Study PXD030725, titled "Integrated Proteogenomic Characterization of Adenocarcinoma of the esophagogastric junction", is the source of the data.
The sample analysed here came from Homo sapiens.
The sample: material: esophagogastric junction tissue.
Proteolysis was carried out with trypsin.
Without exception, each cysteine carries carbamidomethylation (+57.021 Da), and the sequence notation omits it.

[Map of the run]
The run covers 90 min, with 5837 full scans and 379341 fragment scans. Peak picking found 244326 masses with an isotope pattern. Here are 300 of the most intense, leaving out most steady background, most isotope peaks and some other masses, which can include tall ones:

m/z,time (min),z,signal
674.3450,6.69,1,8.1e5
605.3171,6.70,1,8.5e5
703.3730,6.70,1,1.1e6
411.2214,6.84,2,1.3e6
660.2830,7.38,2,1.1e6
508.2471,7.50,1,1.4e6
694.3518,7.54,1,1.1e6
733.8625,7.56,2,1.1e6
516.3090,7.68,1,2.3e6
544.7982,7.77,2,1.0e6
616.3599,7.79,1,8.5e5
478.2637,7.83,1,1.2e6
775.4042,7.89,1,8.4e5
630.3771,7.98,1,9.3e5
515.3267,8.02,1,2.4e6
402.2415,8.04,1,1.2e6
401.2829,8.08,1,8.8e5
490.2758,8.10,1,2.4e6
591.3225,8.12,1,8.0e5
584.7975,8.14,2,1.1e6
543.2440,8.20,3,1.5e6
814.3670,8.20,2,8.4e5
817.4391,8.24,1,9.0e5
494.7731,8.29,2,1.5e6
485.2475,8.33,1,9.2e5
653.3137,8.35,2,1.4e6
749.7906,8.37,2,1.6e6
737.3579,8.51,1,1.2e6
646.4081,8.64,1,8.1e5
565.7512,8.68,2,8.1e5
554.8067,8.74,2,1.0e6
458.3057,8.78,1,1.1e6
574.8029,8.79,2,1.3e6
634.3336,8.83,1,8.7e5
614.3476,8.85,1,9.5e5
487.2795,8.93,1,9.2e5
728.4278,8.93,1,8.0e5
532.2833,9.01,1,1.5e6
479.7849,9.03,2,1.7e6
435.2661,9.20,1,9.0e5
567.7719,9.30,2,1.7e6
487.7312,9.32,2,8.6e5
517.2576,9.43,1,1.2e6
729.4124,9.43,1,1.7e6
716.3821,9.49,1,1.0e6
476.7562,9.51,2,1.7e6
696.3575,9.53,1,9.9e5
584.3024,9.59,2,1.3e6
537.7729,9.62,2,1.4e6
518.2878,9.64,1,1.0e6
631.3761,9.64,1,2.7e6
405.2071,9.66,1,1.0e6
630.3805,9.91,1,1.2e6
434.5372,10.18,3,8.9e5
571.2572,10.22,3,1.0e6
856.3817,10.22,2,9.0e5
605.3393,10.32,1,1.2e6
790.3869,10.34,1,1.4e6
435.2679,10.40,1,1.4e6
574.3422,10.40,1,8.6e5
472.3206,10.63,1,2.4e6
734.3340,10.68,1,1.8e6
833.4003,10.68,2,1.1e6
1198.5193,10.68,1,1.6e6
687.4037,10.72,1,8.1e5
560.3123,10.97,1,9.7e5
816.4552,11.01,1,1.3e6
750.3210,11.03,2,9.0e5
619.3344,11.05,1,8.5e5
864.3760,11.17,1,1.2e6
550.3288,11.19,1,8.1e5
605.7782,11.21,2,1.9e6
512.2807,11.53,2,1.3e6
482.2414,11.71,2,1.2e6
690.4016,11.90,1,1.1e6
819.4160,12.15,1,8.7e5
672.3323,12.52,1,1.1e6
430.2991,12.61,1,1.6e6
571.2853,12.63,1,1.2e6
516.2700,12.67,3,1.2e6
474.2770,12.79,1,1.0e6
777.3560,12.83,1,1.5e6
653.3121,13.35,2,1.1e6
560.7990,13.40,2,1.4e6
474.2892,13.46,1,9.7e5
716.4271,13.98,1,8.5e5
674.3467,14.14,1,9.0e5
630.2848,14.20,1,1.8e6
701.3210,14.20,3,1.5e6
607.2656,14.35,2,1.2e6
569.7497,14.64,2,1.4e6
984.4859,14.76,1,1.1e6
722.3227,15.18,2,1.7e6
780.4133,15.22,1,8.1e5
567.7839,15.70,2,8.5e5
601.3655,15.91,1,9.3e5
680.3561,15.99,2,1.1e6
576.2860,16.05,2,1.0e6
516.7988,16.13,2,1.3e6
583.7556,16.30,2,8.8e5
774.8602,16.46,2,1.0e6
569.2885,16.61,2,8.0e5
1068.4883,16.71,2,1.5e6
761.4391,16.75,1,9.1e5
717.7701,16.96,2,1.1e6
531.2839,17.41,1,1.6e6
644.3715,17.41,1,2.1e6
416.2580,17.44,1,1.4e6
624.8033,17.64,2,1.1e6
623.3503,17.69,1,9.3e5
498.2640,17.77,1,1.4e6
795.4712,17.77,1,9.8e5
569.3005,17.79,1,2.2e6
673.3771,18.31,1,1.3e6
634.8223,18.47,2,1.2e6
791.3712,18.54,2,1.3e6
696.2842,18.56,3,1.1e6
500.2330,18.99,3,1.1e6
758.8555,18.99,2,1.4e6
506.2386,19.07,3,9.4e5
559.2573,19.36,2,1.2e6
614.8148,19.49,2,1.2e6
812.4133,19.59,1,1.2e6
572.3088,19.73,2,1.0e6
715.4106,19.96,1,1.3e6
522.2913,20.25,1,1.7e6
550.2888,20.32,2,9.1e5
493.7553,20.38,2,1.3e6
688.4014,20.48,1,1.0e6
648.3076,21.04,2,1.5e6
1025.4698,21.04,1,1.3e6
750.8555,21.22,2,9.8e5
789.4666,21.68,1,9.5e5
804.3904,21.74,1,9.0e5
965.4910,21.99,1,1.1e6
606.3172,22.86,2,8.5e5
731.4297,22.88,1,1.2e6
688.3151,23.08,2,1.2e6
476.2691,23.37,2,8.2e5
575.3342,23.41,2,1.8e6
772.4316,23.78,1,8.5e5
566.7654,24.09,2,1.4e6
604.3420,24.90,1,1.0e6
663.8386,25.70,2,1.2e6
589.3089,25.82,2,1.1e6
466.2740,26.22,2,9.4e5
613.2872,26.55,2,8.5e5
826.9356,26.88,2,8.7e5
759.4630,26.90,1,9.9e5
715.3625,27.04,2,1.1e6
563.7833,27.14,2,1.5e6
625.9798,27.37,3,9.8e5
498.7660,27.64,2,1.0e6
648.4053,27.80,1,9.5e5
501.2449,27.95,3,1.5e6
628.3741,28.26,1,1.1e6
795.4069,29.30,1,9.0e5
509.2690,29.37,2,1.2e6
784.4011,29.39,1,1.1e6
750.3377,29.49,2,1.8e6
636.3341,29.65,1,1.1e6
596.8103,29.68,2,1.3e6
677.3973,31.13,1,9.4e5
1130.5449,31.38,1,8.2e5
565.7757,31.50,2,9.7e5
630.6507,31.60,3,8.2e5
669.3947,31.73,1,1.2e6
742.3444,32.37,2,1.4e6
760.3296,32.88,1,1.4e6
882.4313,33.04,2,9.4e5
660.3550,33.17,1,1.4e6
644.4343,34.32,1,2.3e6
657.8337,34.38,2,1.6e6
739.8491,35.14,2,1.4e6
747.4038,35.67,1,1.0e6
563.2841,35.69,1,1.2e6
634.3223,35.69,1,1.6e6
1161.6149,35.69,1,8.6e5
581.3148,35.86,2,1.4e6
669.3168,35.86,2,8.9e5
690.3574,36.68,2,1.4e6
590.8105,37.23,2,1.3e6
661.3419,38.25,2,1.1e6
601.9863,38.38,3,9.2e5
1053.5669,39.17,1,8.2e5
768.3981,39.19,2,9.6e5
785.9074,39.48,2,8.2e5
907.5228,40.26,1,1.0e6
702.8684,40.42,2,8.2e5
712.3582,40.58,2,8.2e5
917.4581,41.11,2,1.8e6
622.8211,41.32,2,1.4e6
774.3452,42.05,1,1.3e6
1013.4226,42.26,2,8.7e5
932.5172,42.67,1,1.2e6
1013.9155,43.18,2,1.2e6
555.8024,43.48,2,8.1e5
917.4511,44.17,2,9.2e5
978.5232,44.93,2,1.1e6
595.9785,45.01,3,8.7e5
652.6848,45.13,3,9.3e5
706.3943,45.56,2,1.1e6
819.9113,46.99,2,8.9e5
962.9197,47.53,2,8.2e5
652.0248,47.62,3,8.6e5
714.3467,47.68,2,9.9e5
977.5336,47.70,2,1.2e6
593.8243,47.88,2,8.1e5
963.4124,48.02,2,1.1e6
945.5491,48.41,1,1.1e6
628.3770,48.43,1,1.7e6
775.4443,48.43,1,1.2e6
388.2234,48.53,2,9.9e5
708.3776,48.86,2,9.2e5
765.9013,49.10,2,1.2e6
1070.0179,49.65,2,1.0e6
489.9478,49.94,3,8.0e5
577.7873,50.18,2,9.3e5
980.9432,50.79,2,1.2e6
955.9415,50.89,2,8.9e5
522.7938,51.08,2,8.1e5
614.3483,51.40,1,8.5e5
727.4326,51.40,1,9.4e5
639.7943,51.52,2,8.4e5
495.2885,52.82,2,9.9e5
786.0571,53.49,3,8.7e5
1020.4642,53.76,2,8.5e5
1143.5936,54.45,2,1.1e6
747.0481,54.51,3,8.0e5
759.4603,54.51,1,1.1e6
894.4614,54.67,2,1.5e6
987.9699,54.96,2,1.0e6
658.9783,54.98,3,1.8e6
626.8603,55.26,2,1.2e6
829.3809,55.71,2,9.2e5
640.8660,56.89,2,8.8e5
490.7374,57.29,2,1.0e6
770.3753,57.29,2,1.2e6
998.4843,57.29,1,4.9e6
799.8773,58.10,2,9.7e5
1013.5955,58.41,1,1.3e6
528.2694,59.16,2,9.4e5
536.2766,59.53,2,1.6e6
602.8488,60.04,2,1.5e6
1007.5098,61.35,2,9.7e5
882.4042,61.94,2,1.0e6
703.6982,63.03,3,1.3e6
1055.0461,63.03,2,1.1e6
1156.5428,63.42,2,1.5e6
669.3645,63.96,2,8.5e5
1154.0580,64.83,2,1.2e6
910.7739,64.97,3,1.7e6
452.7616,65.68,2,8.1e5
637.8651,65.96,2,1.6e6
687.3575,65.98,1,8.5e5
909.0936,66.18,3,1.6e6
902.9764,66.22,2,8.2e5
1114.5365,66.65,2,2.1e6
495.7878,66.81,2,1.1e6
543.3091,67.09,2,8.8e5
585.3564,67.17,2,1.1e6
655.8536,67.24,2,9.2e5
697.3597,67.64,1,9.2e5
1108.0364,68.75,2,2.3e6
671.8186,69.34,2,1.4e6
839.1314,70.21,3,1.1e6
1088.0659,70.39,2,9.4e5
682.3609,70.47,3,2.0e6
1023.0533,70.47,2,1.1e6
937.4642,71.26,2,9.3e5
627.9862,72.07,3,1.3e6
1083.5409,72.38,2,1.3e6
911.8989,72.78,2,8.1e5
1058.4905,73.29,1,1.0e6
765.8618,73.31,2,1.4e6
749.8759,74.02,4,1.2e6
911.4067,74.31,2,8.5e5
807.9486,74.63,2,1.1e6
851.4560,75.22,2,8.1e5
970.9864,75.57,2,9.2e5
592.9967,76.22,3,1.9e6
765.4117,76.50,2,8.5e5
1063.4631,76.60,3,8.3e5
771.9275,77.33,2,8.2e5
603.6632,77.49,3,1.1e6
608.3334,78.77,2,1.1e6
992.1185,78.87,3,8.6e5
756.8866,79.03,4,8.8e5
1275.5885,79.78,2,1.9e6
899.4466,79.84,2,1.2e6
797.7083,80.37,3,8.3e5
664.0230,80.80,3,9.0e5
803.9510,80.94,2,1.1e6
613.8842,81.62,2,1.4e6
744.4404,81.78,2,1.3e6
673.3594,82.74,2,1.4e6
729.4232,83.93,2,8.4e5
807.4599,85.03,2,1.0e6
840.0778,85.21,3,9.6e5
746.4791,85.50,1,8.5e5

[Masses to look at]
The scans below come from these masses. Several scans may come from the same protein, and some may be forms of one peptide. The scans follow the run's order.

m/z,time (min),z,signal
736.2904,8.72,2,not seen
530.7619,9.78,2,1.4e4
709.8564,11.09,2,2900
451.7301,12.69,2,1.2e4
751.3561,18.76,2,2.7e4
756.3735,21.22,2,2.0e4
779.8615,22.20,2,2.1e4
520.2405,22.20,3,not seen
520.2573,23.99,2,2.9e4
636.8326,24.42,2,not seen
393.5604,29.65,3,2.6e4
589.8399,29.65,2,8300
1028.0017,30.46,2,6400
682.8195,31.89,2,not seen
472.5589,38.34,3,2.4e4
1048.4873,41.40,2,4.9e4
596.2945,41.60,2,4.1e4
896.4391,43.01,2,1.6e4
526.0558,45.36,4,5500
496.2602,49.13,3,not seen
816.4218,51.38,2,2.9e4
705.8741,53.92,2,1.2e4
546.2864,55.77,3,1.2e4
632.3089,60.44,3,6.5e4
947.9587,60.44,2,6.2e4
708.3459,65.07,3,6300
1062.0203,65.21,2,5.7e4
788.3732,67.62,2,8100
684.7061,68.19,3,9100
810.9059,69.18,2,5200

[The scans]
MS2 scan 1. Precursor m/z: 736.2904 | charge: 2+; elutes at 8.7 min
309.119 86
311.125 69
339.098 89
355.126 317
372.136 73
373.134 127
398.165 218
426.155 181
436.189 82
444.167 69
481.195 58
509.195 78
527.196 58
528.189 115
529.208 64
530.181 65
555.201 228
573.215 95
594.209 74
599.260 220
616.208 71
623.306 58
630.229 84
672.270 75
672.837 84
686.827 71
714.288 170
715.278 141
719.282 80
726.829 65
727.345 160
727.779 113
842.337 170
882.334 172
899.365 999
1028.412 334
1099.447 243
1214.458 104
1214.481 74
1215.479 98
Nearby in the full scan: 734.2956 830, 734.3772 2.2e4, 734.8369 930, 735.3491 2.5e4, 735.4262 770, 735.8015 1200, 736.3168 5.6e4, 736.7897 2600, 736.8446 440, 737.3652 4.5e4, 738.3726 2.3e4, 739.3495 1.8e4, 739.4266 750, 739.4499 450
Candidate: EQDAEGQDYCTR, probability 99%
Source protein: Schlafen family member 11 (SLFN11, Q7Z7L1) (or a close relative)
Matched peaks: b3-H2O 355.126, b3 373.134, b4-H2O 426.155, y3 436.189, b4 444.167, b5-H2O 555.201, b5 573.215, y4 599.260, b6 630.229, y5 714.288, prec-NH3²⁺ 727.779, y6 842.337, y7-NH3 882.334, y7 899.365, y8 1028.412, y9 1099.447, y10 1214.481, y10 M+1 1215.479

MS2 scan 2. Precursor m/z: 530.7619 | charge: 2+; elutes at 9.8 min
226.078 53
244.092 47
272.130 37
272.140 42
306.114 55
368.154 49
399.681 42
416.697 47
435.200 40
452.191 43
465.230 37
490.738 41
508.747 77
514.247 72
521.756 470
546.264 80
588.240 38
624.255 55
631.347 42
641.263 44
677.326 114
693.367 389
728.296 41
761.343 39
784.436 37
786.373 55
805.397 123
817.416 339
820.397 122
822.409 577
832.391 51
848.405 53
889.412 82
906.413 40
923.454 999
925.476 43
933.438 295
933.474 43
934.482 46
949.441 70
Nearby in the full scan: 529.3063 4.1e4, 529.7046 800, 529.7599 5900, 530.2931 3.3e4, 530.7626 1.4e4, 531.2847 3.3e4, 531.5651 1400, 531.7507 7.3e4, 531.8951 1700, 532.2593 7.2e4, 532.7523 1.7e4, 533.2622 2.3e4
Candidate: HTEYGALNR, probability 98%
Source protein: Protein NipSnap homolog 3A (NIPSNAP3A, Q9UFN0)
Matched peaks: b3 368.154, prec-H2O²⁺ 521.756, b5 588.240, b6-H2O 641.263, y6 693.367, y7 822.409, y8 923.454

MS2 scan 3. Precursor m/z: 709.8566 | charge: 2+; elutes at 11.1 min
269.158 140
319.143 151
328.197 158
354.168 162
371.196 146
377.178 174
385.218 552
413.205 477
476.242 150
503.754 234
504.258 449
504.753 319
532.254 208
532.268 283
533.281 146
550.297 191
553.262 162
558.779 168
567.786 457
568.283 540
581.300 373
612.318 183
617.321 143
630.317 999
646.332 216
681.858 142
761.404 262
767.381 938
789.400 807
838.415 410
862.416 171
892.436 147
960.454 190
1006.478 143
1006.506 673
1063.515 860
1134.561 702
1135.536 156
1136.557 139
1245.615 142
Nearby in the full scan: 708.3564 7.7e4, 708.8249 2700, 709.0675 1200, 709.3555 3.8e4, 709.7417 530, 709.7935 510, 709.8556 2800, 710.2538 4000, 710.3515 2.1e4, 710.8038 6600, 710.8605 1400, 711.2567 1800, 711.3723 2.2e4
Candidate: GAGVAGPAAHPGVSDR, probability 99%
Source protein: Glucoside xylosyltransferase 1 (GXYLT1, Q4G148)
Matched peaks: y3 377.178, y4 476.242, y10²⁺ 503.754, y11²⁺ 532.268, y12-H2O²⁺ 558.779, y12²⁺ 567.786, y12²⁺ M+1 568.283, b8 581.300, y6-H2O 612.318, y13²⁺ 617.321, y6 630.317, a10 761.404, y7 767.381, b10 789.400, y8 838.415, y9-NH3 892.436, y10 1006.506, y11 1063.515, y12 1134.561

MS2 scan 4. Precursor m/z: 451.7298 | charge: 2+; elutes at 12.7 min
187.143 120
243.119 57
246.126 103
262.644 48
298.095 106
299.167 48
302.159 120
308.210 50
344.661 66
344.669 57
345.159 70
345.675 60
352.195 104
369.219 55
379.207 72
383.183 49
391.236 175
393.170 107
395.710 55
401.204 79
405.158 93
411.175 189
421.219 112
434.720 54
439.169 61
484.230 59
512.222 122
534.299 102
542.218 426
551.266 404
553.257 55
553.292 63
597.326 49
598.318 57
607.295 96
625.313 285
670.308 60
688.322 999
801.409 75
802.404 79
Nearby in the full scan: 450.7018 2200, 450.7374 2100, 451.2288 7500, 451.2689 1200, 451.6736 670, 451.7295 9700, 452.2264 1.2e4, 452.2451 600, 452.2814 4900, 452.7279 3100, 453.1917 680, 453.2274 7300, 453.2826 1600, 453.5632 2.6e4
Candidate: TLHCLMK, probability 99%
Source protein: Golgi apparatus protein 1 (GLG1, Q92896)
Matched peaks: a2 187.143, int HC 298.095, y5²⁺ 344.669, b3 352.195, y3 391.236, y6²⁺ 401.204, int CLM 405.158, a4 484.230, b4 512.222, int HCLM 542.218, y4 551.266, b5-H2O 607.295, b5 625.313, y5 688.322, y6 801.409

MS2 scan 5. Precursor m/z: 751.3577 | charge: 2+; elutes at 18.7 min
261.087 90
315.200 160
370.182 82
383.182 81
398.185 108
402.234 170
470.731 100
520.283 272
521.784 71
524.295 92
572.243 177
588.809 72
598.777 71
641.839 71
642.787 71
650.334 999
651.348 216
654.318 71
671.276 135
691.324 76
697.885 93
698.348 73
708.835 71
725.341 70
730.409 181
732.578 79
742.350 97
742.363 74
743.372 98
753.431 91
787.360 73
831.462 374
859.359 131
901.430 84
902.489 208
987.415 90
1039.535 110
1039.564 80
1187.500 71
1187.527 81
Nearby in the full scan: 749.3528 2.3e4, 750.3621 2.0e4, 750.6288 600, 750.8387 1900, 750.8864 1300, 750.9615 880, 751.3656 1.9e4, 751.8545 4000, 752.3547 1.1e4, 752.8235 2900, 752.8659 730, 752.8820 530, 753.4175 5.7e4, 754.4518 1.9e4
Candidate: SDPYHATSGALSPAK, probability 99%
Source protein: Gap junction alpha-1 protein (GJA1, P17302)
Matched peaks: y3 315.200, y4 402.234, y11²⁺ 520.283, b13²⁺ 642.787, y13²⁺ 650.334, b6 671.276, y8 730.409, prec-H2O²⁺ 742.363, y9 831.462, b8 859.359, y10 902.489, b10 987.415, y11 1039.564, b12 1187.527

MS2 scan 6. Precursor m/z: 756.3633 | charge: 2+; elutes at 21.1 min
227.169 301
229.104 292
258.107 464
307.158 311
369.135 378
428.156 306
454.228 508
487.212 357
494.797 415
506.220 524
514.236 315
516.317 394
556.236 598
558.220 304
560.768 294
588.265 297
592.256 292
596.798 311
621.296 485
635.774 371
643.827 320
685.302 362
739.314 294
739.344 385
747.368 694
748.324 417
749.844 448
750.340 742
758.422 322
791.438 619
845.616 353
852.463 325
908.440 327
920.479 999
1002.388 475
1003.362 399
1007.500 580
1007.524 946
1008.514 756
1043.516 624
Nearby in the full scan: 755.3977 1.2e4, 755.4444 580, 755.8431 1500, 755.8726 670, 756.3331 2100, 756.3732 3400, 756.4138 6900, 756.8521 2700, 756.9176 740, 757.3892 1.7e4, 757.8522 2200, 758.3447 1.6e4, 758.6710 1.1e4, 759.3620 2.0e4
Candidate: SSTTQSEFQQQIK, probability 90%
Source protein: Collagen alpha-5(VI) chain (COL6A5, A8TX70)
Matched peaks: b3-H2O 258.107, b5-H2O 487.212, y4 516.317, b6 592.256, prec-H2O²⁺ 747.368, y6 791.438, y7 920.479, y8 1007.524

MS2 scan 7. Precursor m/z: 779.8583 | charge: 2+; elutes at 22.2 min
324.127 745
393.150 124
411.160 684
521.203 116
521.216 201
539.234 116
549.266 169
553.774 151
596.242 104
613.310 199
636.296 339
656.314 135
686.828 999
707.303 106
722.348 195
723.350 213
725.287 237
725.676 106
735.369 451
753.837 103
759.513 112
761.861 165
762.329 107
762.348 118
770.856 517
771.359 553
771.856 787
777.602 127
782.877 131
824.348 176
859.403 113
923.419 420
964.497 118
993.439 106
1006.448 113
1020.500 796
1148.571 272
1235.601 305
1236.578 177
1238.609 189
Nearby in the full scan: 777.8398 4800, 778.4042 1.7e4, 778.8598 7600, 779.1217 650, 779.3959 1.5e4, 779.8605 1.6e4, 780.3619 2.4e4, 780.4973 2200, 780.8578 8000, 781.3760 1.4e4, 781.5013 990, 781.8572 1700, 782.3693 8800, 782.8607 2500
Candidate: DAHSQGEVVSCLEK, probability 99%
Source protein: Golgi apparatus protein 1 (GLG1, Q92896)
Matched peaks: b3 324.127, b4-H2O 393.150, b4 411.160, b5-H2O 521.216, y4 549.266, b6 596.242, y5 636.296, y12²⁺ 686.828, y13²⁺ 722.348, b7 725.287, y6 735.369, prec-H2O²⁺ 770.856, prec-NH3²⁺ 771.359, prec-NH3²⁺ M+1 771.856, b8 824.348, b9 923.419, b10-NH3 993.439, y9 1020.500, y10 1148.571, y11 1235.601

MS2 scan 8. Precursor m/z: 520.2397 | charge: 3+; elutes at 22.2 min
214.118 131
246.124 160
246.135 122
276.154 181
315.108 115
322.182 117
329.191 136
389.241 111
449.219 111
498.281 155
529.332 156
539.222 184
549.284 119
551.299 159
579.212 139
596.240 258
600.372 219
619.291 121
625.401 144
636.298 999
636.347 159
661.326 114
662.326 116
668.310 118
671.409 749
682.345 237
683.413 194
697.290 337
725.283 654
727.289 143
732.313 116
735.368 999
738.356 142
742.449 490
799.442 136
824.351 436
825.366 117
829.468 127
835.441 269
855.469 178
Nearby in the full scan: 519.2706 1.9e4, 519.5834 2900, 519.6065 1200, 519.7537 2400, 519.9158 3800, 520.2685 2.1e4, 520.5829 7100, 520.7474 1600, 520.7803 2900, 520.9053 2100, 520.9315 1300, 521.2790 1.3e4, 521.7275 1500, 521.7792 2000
The same neutral mass as scan 7, at another charge and at about the same time. Recurring here: that scan's b6, b7, b8, y5 and y6.
Candidate: DAHSQGEVVSCLEK, probability 99%
Source protein: Golgi apparatus protein 1 (GLG1, Q92896)
Matched peaks: y2 276.154, y3 389.241, b5 539.222, b6-NH3 579.212, b6 596.240, y5 636.298, a7 697.290, b7 725.283, y6 735.368, b8 824.351

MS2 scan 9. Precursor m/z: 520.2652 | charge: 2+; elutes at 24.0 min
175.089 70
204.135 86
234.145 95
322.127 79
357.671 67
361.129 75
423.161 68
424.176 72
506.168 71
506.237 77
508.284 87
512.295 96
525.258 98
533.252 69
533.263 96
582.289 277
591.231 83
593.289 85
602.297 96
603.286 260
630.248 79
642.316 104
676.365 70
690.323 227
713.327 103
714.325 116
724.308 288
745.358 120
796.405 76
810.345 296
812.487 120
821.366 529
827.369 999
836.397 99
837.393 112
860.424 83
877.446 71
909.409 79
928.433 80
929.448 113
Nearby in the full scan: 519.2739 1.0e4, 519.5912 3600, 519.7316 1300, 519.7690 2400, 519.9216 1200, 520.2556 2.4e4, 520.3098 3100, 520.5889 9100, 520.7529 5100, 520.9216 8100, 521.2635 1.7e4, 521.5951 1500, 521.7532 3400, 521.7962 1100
Candidate: LVNMGGYTGK, probability 99%
Source protein: Schlafen family member 11 (SLFN11, Q7Z7L1) (or a close relative)
Matched peaks: y2 204.135, y5 525.258, y6 582.289, y7 713.327, y8-NH3 810.345, y8 827.369, b8 836.397, y9-NH3 909.409

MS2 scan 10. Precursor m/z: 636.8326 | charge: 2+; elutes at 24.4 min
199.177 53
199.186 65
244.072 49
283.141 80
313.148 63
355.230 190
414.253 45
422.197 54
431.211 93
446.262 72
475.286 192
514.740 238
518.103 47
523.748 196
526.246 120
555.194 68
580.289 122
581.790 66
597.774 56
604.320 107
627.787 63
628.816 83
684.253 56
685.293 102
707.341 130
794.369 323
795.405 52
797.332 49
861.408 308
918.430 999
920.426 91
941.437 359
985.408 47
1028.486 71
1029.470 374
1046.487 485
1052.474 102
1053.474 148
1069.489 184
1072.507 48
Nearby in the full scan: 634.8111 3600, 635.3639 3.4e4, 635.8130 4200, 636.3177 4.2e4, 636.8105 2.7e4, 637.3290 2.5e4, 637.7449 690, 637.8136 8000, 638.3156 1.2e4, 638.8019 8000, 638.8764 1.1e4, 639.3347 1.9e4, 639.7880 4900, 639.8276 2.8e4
Candidate: ILQGPCEQISK, probability 99%
Source protein: Ras association domain-containing protein 2 (RASSF2, P50749)
Matched peaks: a2 199.177, int QGP 283.141, b3 355.230, y7²⁺ 431.211, y4 475.286, y9-H2O²⁺ 514.740, y9²⁺ 523.748, y10²⁺ 580.289, y7 861.408, y8 918.430, y9-H2O 1028.486, y9-NH3 1029.470, y9 1046.487
Apparently also in the isolation window: TTQFSCTLGEK/2 at m/z 636.30, with y6 707.341, y7 794.369, y8 941.437, y9 1069.489

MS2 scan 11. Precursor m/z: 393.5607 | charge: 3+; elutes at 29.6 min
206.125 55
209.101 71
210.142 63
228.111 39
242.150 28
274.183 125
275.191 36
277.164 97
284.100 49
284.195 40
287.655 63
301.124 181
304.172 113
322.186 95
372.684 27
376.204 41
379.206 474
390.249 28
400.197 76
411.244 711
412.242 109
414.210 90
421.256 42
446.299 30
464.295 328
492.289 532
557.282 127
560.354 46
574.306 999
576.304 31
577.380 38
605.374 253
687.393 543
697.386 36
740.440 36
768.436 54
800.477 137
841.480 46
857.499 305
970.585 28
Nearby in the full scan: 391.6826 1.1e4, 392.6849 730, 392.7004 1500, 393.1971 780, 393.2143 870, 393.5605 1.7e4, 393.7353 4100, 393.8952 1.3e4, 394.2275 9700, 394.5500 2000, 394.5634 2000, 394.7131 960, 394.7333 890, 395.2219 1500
Candidate: HAGLLDGLARR, probability 60%
Source protein: Scavenger receptor class A member 5 (SCARA5, Q6ZMJ2), if the peptide is right
Matched peaks: b2 209.101, int AGL 242.150, int GLL 284.195, b4 379.206, a5 464.295, b5 492.289, y6 687.393, y7 800.477, y9 970.585

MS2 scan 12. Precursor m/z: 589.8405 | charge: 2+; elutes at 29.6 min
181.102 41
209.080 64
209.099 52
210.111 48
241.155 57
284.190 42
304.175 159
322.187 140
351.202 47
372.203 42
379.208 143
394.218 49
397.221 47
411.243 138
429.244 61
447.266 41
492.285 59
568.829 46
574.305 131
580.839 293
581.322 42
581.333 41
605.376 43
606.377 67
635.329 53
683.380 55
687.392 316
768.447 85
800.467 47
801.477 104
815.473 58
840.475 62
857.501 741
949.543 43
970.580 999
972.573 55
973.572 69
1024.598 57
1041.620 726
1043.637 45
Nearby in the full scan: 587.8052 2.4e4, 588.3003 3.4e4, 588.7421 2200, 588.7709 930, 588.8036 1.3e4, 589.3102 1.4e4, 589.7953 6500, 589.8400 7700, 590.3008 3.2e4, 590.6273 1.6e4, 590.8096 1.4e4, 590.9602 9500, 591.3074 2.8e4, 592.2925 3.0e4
Candidate: HAGLLDGLARR, probability 80%; alternatively HALGLDGLARR, probability 10%
Source protein: Scavenger receptor class A member 5 (SCARA5, Q6ZMJ2), if the peptide is right
Matched peaks for the first candidate: b4 379.208, b5 492.285, prec-H2O²⁺ 580.839, prec-NH3²⁺ 581.333, y6 687.392, y7 800.467, y9 970.580, y10-NH3 1024.598, y10 1041.620

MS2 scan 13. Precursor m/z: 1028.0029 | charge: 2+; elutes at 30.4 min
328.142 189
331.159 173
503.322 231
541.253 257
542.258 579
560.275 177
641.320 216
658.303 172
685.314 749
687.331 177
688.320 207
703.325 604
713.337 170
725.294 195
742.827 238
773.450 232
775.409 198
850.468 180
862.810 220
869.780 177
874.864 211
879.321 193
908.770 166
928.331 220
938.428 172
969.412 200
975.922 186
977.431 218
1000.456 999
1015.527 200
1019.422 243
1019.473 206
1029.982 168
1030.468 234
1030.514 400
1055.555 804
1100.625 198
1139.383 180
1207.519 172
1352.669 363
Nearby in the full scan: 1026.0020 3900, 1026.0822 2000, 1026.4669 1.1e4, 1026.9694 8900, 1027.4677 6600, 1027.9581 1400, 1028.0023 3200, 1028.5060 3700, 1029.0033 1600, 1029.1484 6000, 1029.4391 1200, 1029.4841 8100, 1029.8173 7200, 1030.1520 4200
Candidate: AEATVSGSPEAPGTNVVSEPR, probability 35%
Source protein: UBX domain-containing protein 6 (UBXN6, Q9BZV1), if the peptide is right
Matched peaks: int VSGS 331.159, b6-H2O 541.253, b8-H2O 685.314, b8 703.325, b11 1000.456, prec-NH3²⁺ 1019.473, y10 1055.555, y13 1352.669

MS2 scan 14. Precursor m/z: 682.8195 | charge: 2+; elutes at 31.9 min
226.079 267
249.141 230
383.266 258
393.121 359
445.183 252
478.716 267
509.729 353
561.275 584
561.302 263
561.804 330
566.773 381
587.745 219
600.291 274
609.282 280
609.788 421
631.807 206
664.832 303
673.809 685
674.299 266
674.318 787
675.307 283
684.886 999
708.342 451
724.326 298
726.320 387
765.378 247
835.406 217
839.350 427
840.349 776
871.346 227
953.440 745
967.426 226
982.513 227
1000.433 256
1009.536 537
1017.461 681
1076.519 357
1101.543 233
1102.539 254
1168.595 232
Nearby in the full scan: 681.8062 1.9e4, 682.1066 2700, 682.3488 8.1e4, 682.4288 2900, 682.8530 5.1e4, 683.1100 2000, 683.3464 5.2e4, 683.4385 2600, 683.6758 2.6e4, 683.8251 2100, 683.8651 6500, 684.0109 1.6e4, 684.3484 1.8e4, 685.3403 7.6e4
Candidate: FSIN[Deamidated]GHFYNHK, probability 80%
Source protein: Ras association domain-containing protein 2 (RASSF2, P50749) (or a close relative), if the peptide is right
Matched peaks: y4 561.275, y10²⁺ 609.282, y10²⁺ M+1 609.788, prec-H2O²⁺ 673.809, prec-NH3²⁺ 674.299, y5 708.342, b8 967.426

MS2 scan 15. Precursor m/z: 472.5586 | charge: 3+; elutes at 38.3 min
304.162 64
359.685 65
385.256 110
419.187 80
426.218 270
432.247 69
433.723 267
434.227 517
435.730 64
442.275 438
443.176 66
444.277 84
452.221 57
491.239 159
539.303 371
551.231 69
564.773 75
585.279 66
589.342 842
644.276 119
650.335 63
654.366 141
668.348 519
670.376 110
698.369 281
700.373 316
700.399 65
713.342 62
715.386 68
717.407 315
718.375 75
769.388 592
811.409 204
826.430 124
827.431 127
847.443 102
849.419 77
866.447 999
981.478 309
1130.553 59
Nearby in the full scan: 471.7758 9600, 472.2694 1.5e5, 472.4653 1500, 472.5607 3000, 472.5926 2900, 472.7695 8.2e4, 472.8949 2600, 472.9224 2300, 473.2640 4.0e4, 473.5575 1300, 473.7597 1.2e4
Candidate: MGVFDPTEIHNR, probability 99%
Source protein: Protein cornichon homolog 4 (CNIH4, Q9P003)
Matched peaks: int GVF 304.162, int GVFD 419.187, y3 426.218, y7²⁺ 433.723, int DPTE 443.176, y8²⁺ 491.239, y4 539.303, y9²⁺ 564.773, y5-H2O 650.335, y5 668.348, y6 769.388, y7-NH3 849.419, y7 866.447, y8 981.478

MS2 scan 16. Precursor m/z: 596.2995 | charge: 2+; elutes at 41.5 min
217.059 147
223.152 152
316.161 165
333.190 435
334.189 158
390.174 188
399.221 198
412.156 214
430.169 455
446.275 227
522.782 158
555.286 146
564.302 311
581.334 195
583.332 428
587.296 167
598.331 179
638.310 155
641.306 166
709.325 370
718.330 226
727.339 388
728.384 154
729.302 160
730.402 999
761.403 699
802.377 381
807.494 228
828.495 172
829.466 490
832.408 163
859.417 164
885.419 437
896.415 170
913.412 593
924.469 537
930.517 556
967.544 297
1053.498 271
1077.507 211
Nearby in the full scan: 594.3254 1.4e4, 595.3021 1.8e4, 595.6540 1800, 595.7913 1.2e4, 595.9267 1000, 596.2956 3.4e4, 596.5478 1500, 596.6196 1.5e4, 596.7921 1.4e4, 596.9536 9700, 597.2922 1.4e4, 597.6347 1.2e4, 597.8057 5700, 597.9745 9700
Candidate: M[Oxidation]NTVFHIWK, probability 99%
Source protein: Protein NipSnap homolog 3A (NIPSNAP3A, Q9UFN0)
Matched peaks: y2-NH3 316.161, y2 333.190, y3 446.275, y8²⁺ 522.782, prec-CH4SO²⁺ 564.302, y4 583.332, prec-H2O²⁺ 587.296, b6-NH3 729.302, y5 730.402, y6 829.466, b7 859.417, y7 930.517

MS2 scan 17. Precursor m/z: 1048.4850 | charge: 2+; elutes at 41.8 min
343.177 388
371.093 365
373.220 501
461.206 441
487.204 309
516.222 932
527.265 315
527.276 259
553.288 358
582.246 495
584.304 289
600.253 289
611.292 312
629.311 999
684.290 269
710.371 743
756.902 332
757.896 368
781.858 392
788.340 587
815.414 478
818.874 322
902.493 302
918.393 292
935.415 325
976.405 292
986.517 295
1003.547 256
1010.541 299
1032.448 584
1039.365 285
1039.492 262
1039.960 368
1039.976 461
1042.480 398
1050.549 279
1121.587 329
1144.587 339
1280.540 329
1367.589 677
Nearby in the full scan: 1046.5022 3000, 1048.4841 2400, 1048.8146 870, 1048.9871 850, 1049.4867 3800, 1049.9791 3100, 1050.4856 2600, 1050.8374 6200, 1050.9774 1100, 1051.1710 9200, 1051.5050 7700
Candidate: EVTEGIVSTFNMHQQSCK selected as M+1, probability 90%
Source protein: Neuron navigator 1 (NAV1, Q8NEY1)
Matched peaks: b5 516.222, b6-H2O 611.292, b6 629.311, y11²⁺ 684.290, b7-H2O 710.371, y13-NH3²⁺ 781.858, b8 815.414, y14²⁺ 818.874, y7 918.393, y8 1032.448, y10 1280.540, y11 1367.589

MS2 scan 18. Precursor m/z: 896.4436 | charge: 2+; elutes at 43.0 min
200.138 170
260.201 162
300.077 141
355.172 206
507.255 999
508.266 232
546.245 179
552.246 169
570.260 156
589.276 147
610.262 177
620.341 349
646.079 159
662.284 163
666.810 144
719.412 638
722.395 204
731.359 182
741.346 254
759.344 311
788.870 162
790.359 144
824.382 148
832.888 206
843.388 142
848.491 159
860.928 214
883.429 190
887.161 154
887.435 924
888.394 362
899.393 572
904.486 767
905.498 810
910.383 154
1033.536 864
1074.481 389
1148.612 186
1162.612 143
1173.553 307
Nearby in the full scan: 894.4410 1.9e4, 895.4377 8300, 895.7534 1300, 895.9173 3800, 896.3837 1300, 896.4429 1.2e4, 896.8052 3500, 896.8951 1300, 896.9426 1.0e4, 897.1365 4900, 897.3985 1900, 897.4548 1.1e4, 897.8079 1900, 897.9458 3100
Candidate: AKDDSELEGQVISCLK, probability 99%
Source protein: Golgi apparatus protein 1 (GLG1, Q92896)
Matched peaks: b2 200.138, y2 260.201, y4 507.255, y9-H2O²⁺ 508.266, y5 620.341, y6 719.412, a7 731.359, b7-H2O 741.346, b7 759.344, y15²⁺ 860.928, prec-H2O²⁺ 887.435, b8 888.394, y8 904.486, y9 1033.536

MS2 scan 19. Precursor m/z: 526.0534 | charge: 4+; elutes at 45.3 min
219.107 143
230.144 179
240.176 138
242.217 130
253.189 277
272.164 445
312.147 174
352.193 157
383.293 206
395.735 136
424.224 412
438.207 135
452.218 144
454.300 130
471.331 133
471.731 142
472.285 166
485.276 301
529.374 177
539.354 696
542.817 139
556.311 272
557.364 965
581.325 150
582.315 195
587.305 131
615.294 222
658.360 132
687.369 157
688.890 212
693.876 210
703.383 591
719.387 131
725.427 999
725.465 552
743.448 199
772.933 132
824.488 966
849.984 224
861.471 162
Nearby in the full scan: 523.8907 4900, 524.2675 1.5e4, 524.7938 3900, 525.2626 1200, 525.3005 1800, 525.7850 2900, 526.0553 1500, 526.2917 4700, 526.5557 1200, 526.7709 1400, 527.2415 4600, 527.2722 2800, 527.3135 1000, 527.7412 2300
Candidate: not identified

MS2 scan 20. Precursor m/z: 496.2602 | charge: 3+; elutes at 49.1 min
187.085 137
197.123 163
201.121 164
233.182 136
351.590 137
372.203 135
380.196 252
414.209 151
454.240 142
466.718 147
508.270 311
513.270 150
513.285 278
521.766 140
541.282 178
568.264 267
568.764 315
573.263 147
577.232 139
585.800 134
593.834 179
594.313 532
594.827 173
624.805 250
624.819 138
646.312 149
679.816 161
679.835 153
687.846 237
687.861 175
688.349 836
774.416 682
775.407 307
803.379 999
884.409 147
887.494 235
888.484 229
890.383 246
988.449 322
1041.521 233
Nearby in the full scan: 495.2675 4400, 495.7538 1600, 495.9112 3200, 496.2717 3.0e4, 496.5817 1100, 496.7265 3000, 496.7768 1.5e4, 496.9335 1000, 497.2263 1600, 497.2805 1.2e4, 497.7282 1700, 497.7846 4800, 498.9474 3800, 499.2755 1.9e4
Candidate: LWYHLHTFLEK, probability 90%
Source protein: Neuron navigator 1 (NAV1, Q8NEY1)
Matched peaks: y9-NH3²⁺ 585.800, y9²⁺ 594.313, y6 774.416, y7 887.494

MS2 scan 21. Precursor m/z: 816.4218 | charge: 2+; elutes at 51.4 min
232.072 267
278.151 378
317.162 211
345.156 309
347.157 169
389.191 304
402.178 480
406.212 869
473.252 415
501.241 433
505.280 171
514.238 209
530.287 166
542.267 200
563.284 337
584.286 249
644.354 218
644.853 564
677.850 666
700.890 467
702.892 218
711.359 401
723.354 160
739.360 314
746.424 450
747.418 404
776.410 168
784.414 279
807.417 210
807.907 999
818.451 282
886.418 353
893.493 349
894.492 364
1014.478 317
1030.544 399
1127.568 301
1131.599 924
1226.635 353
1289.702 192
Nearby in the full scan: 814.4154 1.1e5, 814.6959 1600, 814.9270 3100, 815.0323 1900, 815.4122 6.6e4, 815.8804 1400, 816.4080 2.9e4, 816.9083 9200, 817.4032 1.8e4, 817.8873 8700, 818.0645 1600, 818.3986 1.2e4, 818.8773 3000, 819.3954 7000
Candidate: CAIGVTHFQLVQMK, probability 99%
Source protein: Golgi apparatus protein 1 (GLG1, Q92896)
Matched peaks: b2 232.072, y2 278.151, a3 317.162, b3 345.156, y3-NH3 389.191, b4 402.178, y3 406.212, a5 473.252, b5 501.241, y4 505.280, int THFQ 514.238, b6-H2O 584.286, y11²⁺ 644.354, b12²⁺ 677.850, y12²⁺ 700.890, a7 711.359, b7 739.360, y6 746.424, prec-H2O²⁺ 807.417, prec-NH3²⁺ 807.907, b8 886.418, y7 893.493, y7 M+1 894.492, b9 1014.478, y8 1030.544, b10 1127.568, y9 1131.599, b11 1226.635

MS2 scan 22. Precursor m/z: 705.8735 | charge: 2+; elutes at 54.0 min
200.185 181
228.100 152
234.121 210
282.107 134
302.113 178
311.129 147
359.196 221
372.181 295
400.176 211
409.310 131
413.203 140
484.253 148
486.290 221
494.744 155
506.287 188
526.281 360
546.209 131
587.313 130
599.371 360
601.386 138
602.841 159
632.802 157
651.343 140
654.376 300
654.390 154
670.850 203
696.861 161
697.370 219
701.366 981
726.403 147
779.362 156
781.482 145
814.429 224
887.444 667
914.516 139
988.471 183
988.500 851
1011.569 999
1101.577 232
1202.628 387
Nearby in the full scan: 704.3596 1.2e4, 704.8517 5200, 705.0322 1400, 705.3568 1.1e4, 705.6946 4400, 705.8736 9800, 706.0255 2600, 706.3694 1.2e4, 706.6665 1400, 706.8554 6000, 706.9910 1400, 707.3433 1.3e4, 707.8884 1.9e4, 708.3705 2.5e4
Candidate: AAGAEPDSILKPEL, probability 80%
Source protein: UBX domain-containing protein 6 (UBXN6, Q9BZV1), if the peptide is right
Matched peaks: b5 400.176, int PDSI 413.203, y4 486.290, y9²⁺ 506.287, int PDSIL 526.281, y5 599.371, int PDSILK 654.376, y7-H2O 781.482, y8 914.516, y9 1011.569

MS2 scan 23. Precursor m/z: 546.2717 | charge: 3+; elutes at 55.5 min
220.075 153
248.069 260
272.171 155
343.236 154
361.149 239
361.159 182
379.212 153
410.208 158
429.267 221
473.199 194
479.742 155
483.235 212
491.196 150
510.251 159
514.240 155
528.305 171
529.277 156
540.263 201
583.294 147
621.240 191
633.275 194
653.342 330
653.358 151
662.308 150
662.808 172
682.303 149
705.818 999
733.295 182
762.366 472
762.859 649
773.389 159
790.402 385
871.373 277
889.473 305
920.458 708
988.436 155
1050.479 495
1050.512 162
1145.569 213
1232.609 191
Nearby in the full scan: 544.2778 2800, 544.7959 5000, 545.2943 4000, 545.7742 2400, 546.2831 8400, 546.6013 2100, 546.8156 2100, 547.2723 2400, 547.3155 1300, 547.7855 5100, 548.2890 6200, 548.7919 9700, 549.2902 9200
Candidate: ILSCLMEHLYTEK, probability 99%
Source protein: Golgi apparatus protein 1 (GLG1, Q92896)
Matched peaks: y4 540.263, y5 653.358, y10²⁺ 662.308, y10²⁺ M+1 662.808, y11²⁺ 705.818, y12²⁺ 762.366, y6-NH3 773.389, y6 790.402, y8 1050.479, y9-H2O 1145.569

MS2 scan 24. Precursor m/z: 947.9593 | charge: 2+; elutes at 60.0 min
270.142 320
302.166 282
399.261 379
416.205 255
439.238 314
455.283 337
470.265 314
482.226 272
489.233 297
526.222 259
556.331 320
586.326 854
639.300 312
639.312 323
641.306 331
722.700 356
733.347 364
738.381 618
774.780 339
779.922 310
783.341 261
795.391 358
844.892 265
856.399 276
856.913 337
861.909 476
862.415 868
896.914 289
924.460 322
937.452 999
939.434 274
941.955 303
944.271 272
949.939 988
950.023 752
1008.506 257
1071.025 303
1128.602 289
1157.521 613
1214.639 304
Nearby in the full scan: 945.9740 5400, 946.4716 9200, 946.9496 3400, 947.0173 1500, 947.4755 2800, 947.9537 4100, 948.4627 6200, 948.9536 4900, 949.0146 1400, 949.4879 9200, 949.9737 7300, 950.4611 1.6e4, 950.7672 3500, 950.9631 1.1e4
Candidate: TAHSELVGYWSVEFGGR, probability 90%
Source protein: Protein NipSnap homolog 3A (NIPSNAP3A, Q9UFN0)
Matched peaks: b5 526.222, b6 639.312, y7-H2O 733.347, b7 738.381, b8 795.391, y15²⁺ 861.909, y15²⁺ M+1 862.415, y8 937.452, prec-NH3²⁺ 939.434, y10 1157.521

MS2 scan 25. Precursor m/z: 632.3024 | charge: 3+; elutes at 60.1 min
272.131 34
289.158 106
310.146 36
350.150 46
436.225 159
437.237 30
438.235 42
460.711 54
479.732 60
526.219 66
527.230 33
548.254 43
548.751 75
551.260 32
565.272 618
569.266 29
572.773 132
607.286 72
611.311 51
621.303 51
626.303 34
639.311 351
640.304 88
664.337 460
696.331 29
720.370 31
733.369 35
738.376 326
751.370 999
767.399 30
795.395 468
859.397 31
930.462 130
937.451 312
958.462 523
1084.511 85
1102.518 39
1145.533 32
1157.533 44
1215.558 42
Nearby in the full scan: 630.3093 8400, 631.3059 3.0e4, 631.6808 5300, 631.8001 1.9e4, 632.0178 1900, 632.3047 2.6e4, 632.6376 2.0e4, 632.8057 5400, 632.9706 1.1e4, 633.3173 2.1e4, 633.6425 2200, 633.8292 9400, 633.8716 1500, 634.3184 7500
Same neutral mass as scan 24, in a different charge state and at about the same time. Recurring here: that scan's b5, b6, b7, b8, y8 and y10.
Candidate: TAHSELVGYWSVEFGGR, probability 99%
Source protein: Protein NipSnap homolog 3A (NIPSNAP3A, Q9UFN0)
Matched peaks: y3-NH3 272.131, y3 289.158, b3 310.146, int YW 350.150, y4 436.225, y8-NH3²⁺ 460.711, b9²⁺ 479.732, b5 526.219, y5 565.272, b10²⁺ 572.773, b11-H2O²⁺ 607.286, a6 611.311, b6-H2O 621.303, prec-H2O³⁺ 626.303, b6 639.311, y6 664.337, b7-H2O 720.370, y7-H2O 733.369, b7 738.376, y7 751.370, a8 767.399, b8 795.395, a9 930.462, y8 937.451, b9 958.462, y10 1157.533

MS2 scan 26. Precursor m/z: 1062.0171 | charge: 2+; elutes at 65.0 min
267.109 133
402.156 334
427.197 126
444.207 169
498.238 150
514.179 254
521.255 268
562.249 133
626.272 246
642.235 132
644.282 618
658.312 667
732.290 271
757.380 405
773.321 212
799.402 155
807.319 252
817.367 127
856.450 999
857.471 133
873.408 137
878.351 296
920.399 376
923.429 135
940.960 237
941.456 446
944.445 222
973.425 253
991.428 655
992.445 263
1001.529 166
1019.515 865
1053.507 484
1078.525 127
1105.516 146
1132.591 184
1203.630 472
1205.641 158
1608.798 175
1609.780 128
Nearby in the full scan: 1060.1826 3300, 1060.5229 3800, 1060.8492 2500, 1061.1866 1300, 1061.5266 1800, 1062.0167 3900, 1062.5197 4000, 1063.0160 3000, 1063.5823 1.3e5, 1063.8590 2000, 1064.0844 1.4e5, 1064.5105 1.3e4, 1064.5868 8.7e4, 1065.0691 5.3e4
Candidate: IENSAEEFALYVVHTSGEK, probability 99%
Source protein: Ras association domain-containing protein 2 (RASSF2, P50749)
Matched peaks: b4 444.207, y5 521.255, b6-H2O 626.272, b6 644.282, y6 658.312, y7 757.380, b7 773.321, y8 856.450, b8 920.399, y17²⁺ 940.960, y17²⁺ M+1 941.456, b9-H2O 973.425, b9 991.428, y9 1019.515, prec-NH3²⁺ 1053.507, y10 1132.591, y11 1203.630, y14 1608.798

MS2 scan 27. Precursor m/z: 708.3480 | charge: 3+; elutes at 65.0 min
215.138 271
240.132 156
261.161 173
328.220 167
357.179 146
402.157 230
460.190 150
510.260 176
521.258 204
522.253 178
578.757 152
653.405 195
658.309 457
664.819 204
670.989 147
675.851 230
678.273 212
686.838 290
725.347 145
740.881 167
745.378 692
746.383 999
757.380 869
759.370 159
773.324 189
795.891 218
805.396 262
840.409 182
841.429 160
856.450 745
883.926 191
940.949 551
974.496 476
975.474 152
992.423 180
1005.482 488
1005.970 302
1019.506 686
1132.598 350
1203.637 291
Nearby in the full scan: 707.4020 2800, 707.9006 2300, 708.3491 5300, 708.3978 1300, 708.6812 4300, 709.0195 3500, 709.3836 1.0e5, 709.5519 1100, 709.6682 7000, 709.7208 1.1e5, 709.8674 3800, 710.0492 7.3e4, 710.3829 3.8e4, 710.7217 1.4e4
The same neutral mass as scan 26, at another charge and at about the same time. Recurring here: scan 26's y5, y6, y7, y8, y9, y10, y11 and y17²⁺.
Candidate: IENSAEEFALYVVHTSGEK, probability 99%
Source protein: Ras association domain-containing protein 2 (RASSF2, P50749)
Matched peaks: a2 215.138, b3 357.179, int ENSA 402.157, y9²⁺ 510.260, y5 521.258, y6 658.309, y12²⁺ 675.851, y7 757.380, b7 773.324, y14-H2O²⁺ 795.891, y15²⁺ 840.409, y8 856.450, y16²⁺ 883.926, y17²⁺ 940.949, y18²⁺ 1005.482, y9 1019.506, y10 1132.598, y11 1203.637

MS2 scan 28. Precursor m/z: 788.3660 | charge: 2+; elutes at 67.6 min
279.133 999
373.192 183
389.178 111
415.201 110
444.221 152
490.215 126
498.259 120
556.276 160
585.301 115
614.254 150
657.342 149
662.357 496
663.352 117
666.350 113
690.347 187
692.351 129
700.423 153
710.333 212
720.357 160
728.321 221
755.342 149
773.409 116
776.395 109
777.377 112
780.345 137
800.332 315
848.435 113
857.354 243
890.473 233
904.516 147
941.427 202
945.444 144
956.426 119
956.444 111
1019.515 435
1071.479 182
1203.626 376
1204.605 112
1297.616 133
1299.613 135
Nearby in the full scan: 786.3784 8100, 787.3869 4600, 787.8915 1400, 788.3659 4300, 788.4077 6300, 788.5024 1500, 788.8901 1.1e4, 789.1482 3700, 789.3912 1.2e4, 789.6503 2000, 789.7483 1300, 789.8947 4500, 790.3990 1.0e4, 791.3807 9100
Candidate: LDPQCWGVNVQPY, probability 85%
Source protein: Serine hydroxymethyltransferase, cytosolic (SHMT1, P34896)
Matched peaks: y2 279.133, y3-H2O 389.178, b5 614.254, int PQCWGV 728.321, y7 776.395, b6 800.332, b7 857.354, y8-NH3 945.444, b8 956.426, b11 1297.616

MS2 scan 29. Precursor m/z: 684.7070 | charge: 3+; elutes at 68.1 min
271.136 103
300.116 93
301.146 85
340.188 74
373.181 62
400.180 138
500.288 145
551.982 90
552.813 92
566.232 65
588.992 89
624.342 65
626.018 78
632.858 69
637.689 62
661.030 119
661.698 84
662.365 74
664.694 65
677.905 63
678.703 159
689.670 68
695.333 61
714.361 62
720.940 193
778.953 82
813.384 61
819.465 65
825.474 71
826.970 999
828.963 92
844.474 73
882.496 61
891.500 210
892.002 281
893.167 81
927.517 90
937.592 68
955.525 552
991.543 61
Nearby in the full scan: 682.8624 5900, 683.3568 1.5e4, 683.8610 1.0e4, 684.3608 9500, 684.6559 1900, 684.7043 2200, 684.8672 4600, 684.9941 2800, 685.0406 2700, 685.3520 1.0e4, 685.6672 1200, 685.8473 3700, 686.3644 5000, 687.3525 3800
Candidate: AAGAEPDSILKPELLSAIEK, probability 90%
Source protein: UBX domain-containing protein 6 (UBXN6, Q9BZV1)
Matched peaks: b4 271.136, int PDS 300.116, int PEL 340.188, b5 400.180, y9²⁺ 500.288, y19³⁺ 661.030, prec-H2O³⁺ 678.703, y13²⁺ 720.940, y15²⁺ 826.970, y16-H2O²⁺ 882.496, y16²⁺ 891.500, y16²⁺ M+1 892.002, y18²⁺ 955.525

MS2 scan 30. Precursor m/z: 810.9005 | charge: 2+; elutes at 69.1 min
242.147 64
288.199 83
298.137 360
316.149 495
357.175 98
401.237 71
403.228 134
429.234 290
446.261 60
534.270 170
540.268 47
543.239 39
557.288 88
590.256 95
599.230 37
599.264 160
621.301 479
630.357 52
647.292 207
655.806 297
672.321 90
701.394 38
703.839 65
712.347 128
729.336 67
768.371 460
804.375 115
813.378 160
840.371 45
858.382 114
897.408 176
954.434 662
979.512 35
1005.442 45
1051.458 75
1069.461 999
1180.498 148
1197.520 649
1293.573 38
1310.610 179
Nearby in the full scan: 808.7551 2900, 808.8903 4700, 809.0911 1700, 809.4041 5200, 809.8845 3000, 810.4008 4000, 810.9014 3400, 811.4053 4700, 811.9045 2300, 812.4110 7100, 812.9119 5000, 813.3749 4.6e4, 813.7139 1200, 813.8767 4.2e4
Candidate: IENSAEEFALYVVH, probability 45%
Source protein: Ras association domain-containing protein 2 (RASSF2, P50749), if the peptide is right
Matched peaks: b3 357.175, y5 630.357, y6 701.394

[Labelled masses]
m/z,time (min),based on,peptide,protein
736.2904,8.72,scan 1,EQDAEGQDYCTR,SLFN11 (or a close relative)
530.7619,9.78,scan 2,HTEYGALNR,NIPSNAP3A
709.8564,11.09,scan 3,GAGVAGPAAHPGVSDR,GXYLT1
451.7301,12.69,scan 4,TLHCLMK,GLG1
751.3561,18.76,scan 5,SDPYHATSGALSPAK,GJA1
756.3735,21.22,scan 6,SSTTQSEFQQQIK,COL6A5
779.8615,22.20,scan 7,DAHSQGEVVSCLEK,GLG1
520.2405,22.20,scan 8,DAHSQGEVVSCLEK,GLG1
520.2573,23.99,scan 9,LVNMGGYTGK,SLFN11 (or a close relative)
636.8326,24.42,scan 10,ILQGPCEQISK,RASSF2
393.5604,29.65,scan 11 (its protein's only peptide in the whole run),HAGLLDGLARR (uncertain),"SCARA5, if the peptide is right (rests on one peptide)"
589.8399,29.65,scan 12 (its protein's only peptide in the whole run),HAGLLDGLARR (uncertain),"SCARA5, if the peptide is right (rests on one peptide)"
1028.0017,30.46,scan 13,AEATVSGSPEAPGTNVVSEPR (only a guess),"UBXN6, if the peptide is right"
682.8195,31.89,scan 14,FSIN[Deamidated]GHFYNHK (uncertain),"RASSF2 (or a close relative), if the peptide is right"
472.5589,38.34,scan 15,MGVFDPTEIHNR,CNIH4
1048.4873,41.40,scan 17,EVTEGIVSTFNMHQQSCK selected as M+1,NAV1
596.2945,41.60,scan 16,M[Oxidation]NTVFHIWK,NIPSNAP3A
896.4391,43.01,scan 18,AKDDSELEGQVISCLK,GLG1
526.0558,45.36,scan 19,unknown,-
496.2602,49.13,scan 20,LWYHLHTFLEK,NAV1
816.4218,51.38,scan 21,CAIGVTHFQLVQMK,GLG1
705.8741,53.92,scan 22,AAGAEPDSILKPEL (uncertain),"UBXN6, if the peptide is right"
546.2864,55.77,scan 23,ILSCLMEHLYTEK,GLG1
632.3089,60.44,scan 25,TAHSELVGYWSVEFGGR,NIPSNAP3A
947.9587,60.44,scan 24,TAHSELVGYWSVEFGGR,NIPSNAP3A
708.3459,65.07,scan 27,IENSAEEFALYVVHTSGEK,RASSF2
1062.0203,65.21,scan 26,IENSAEEFALYVVHTSGEK,RASSF2
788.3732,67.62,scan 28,LDPQCWGVNVQPY,SHMT1
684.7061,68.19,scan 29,AAGAEPDSILKPELLSAIEK,UBXN6
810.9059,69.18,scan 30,IENSAEEFALYVVH (only a guess),"RASSF2, if the peptide is right"

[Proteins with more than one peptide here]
- Scans 1 and 9: 2 peptides of Schlafen family member 11 (SLFN11, Q7Z7L1). These scans cover residues 478-489 and 498-507 of its 901 residues. Each could also come from a close relative.
- Scans 2, 16, 24 and 25: 3 peptides of Protein NipSnap homolog 3A (NIPSNAP3A, Q9UFN0). These scans cover residues 64-89 and 185-193 of its 247 residues.
- Scans 4, 7, 8, 18, 21 and 23: 5 peptides of Golgi apparatus protein 1 (GLG1, Q92896). These scans cover residues 259-272, 461-467, 525-537, 734-747 and 957-972 of its 1179 residues.
- Scans 10, 26 and 27: 2 peptides of Ras association domain-containing protein 2 (RASSF2, P50749). These scans cover residues 214-232 and 246-256 of its 326 residues. Scans 14 and 30 may belong here too.
- Scans 17 and 20: 2 peptides of Neuron navigator 1 (NAV1, Q8NEY1). These scans cover residues 1582-1599 and 1722-1732 of its 1877 residues.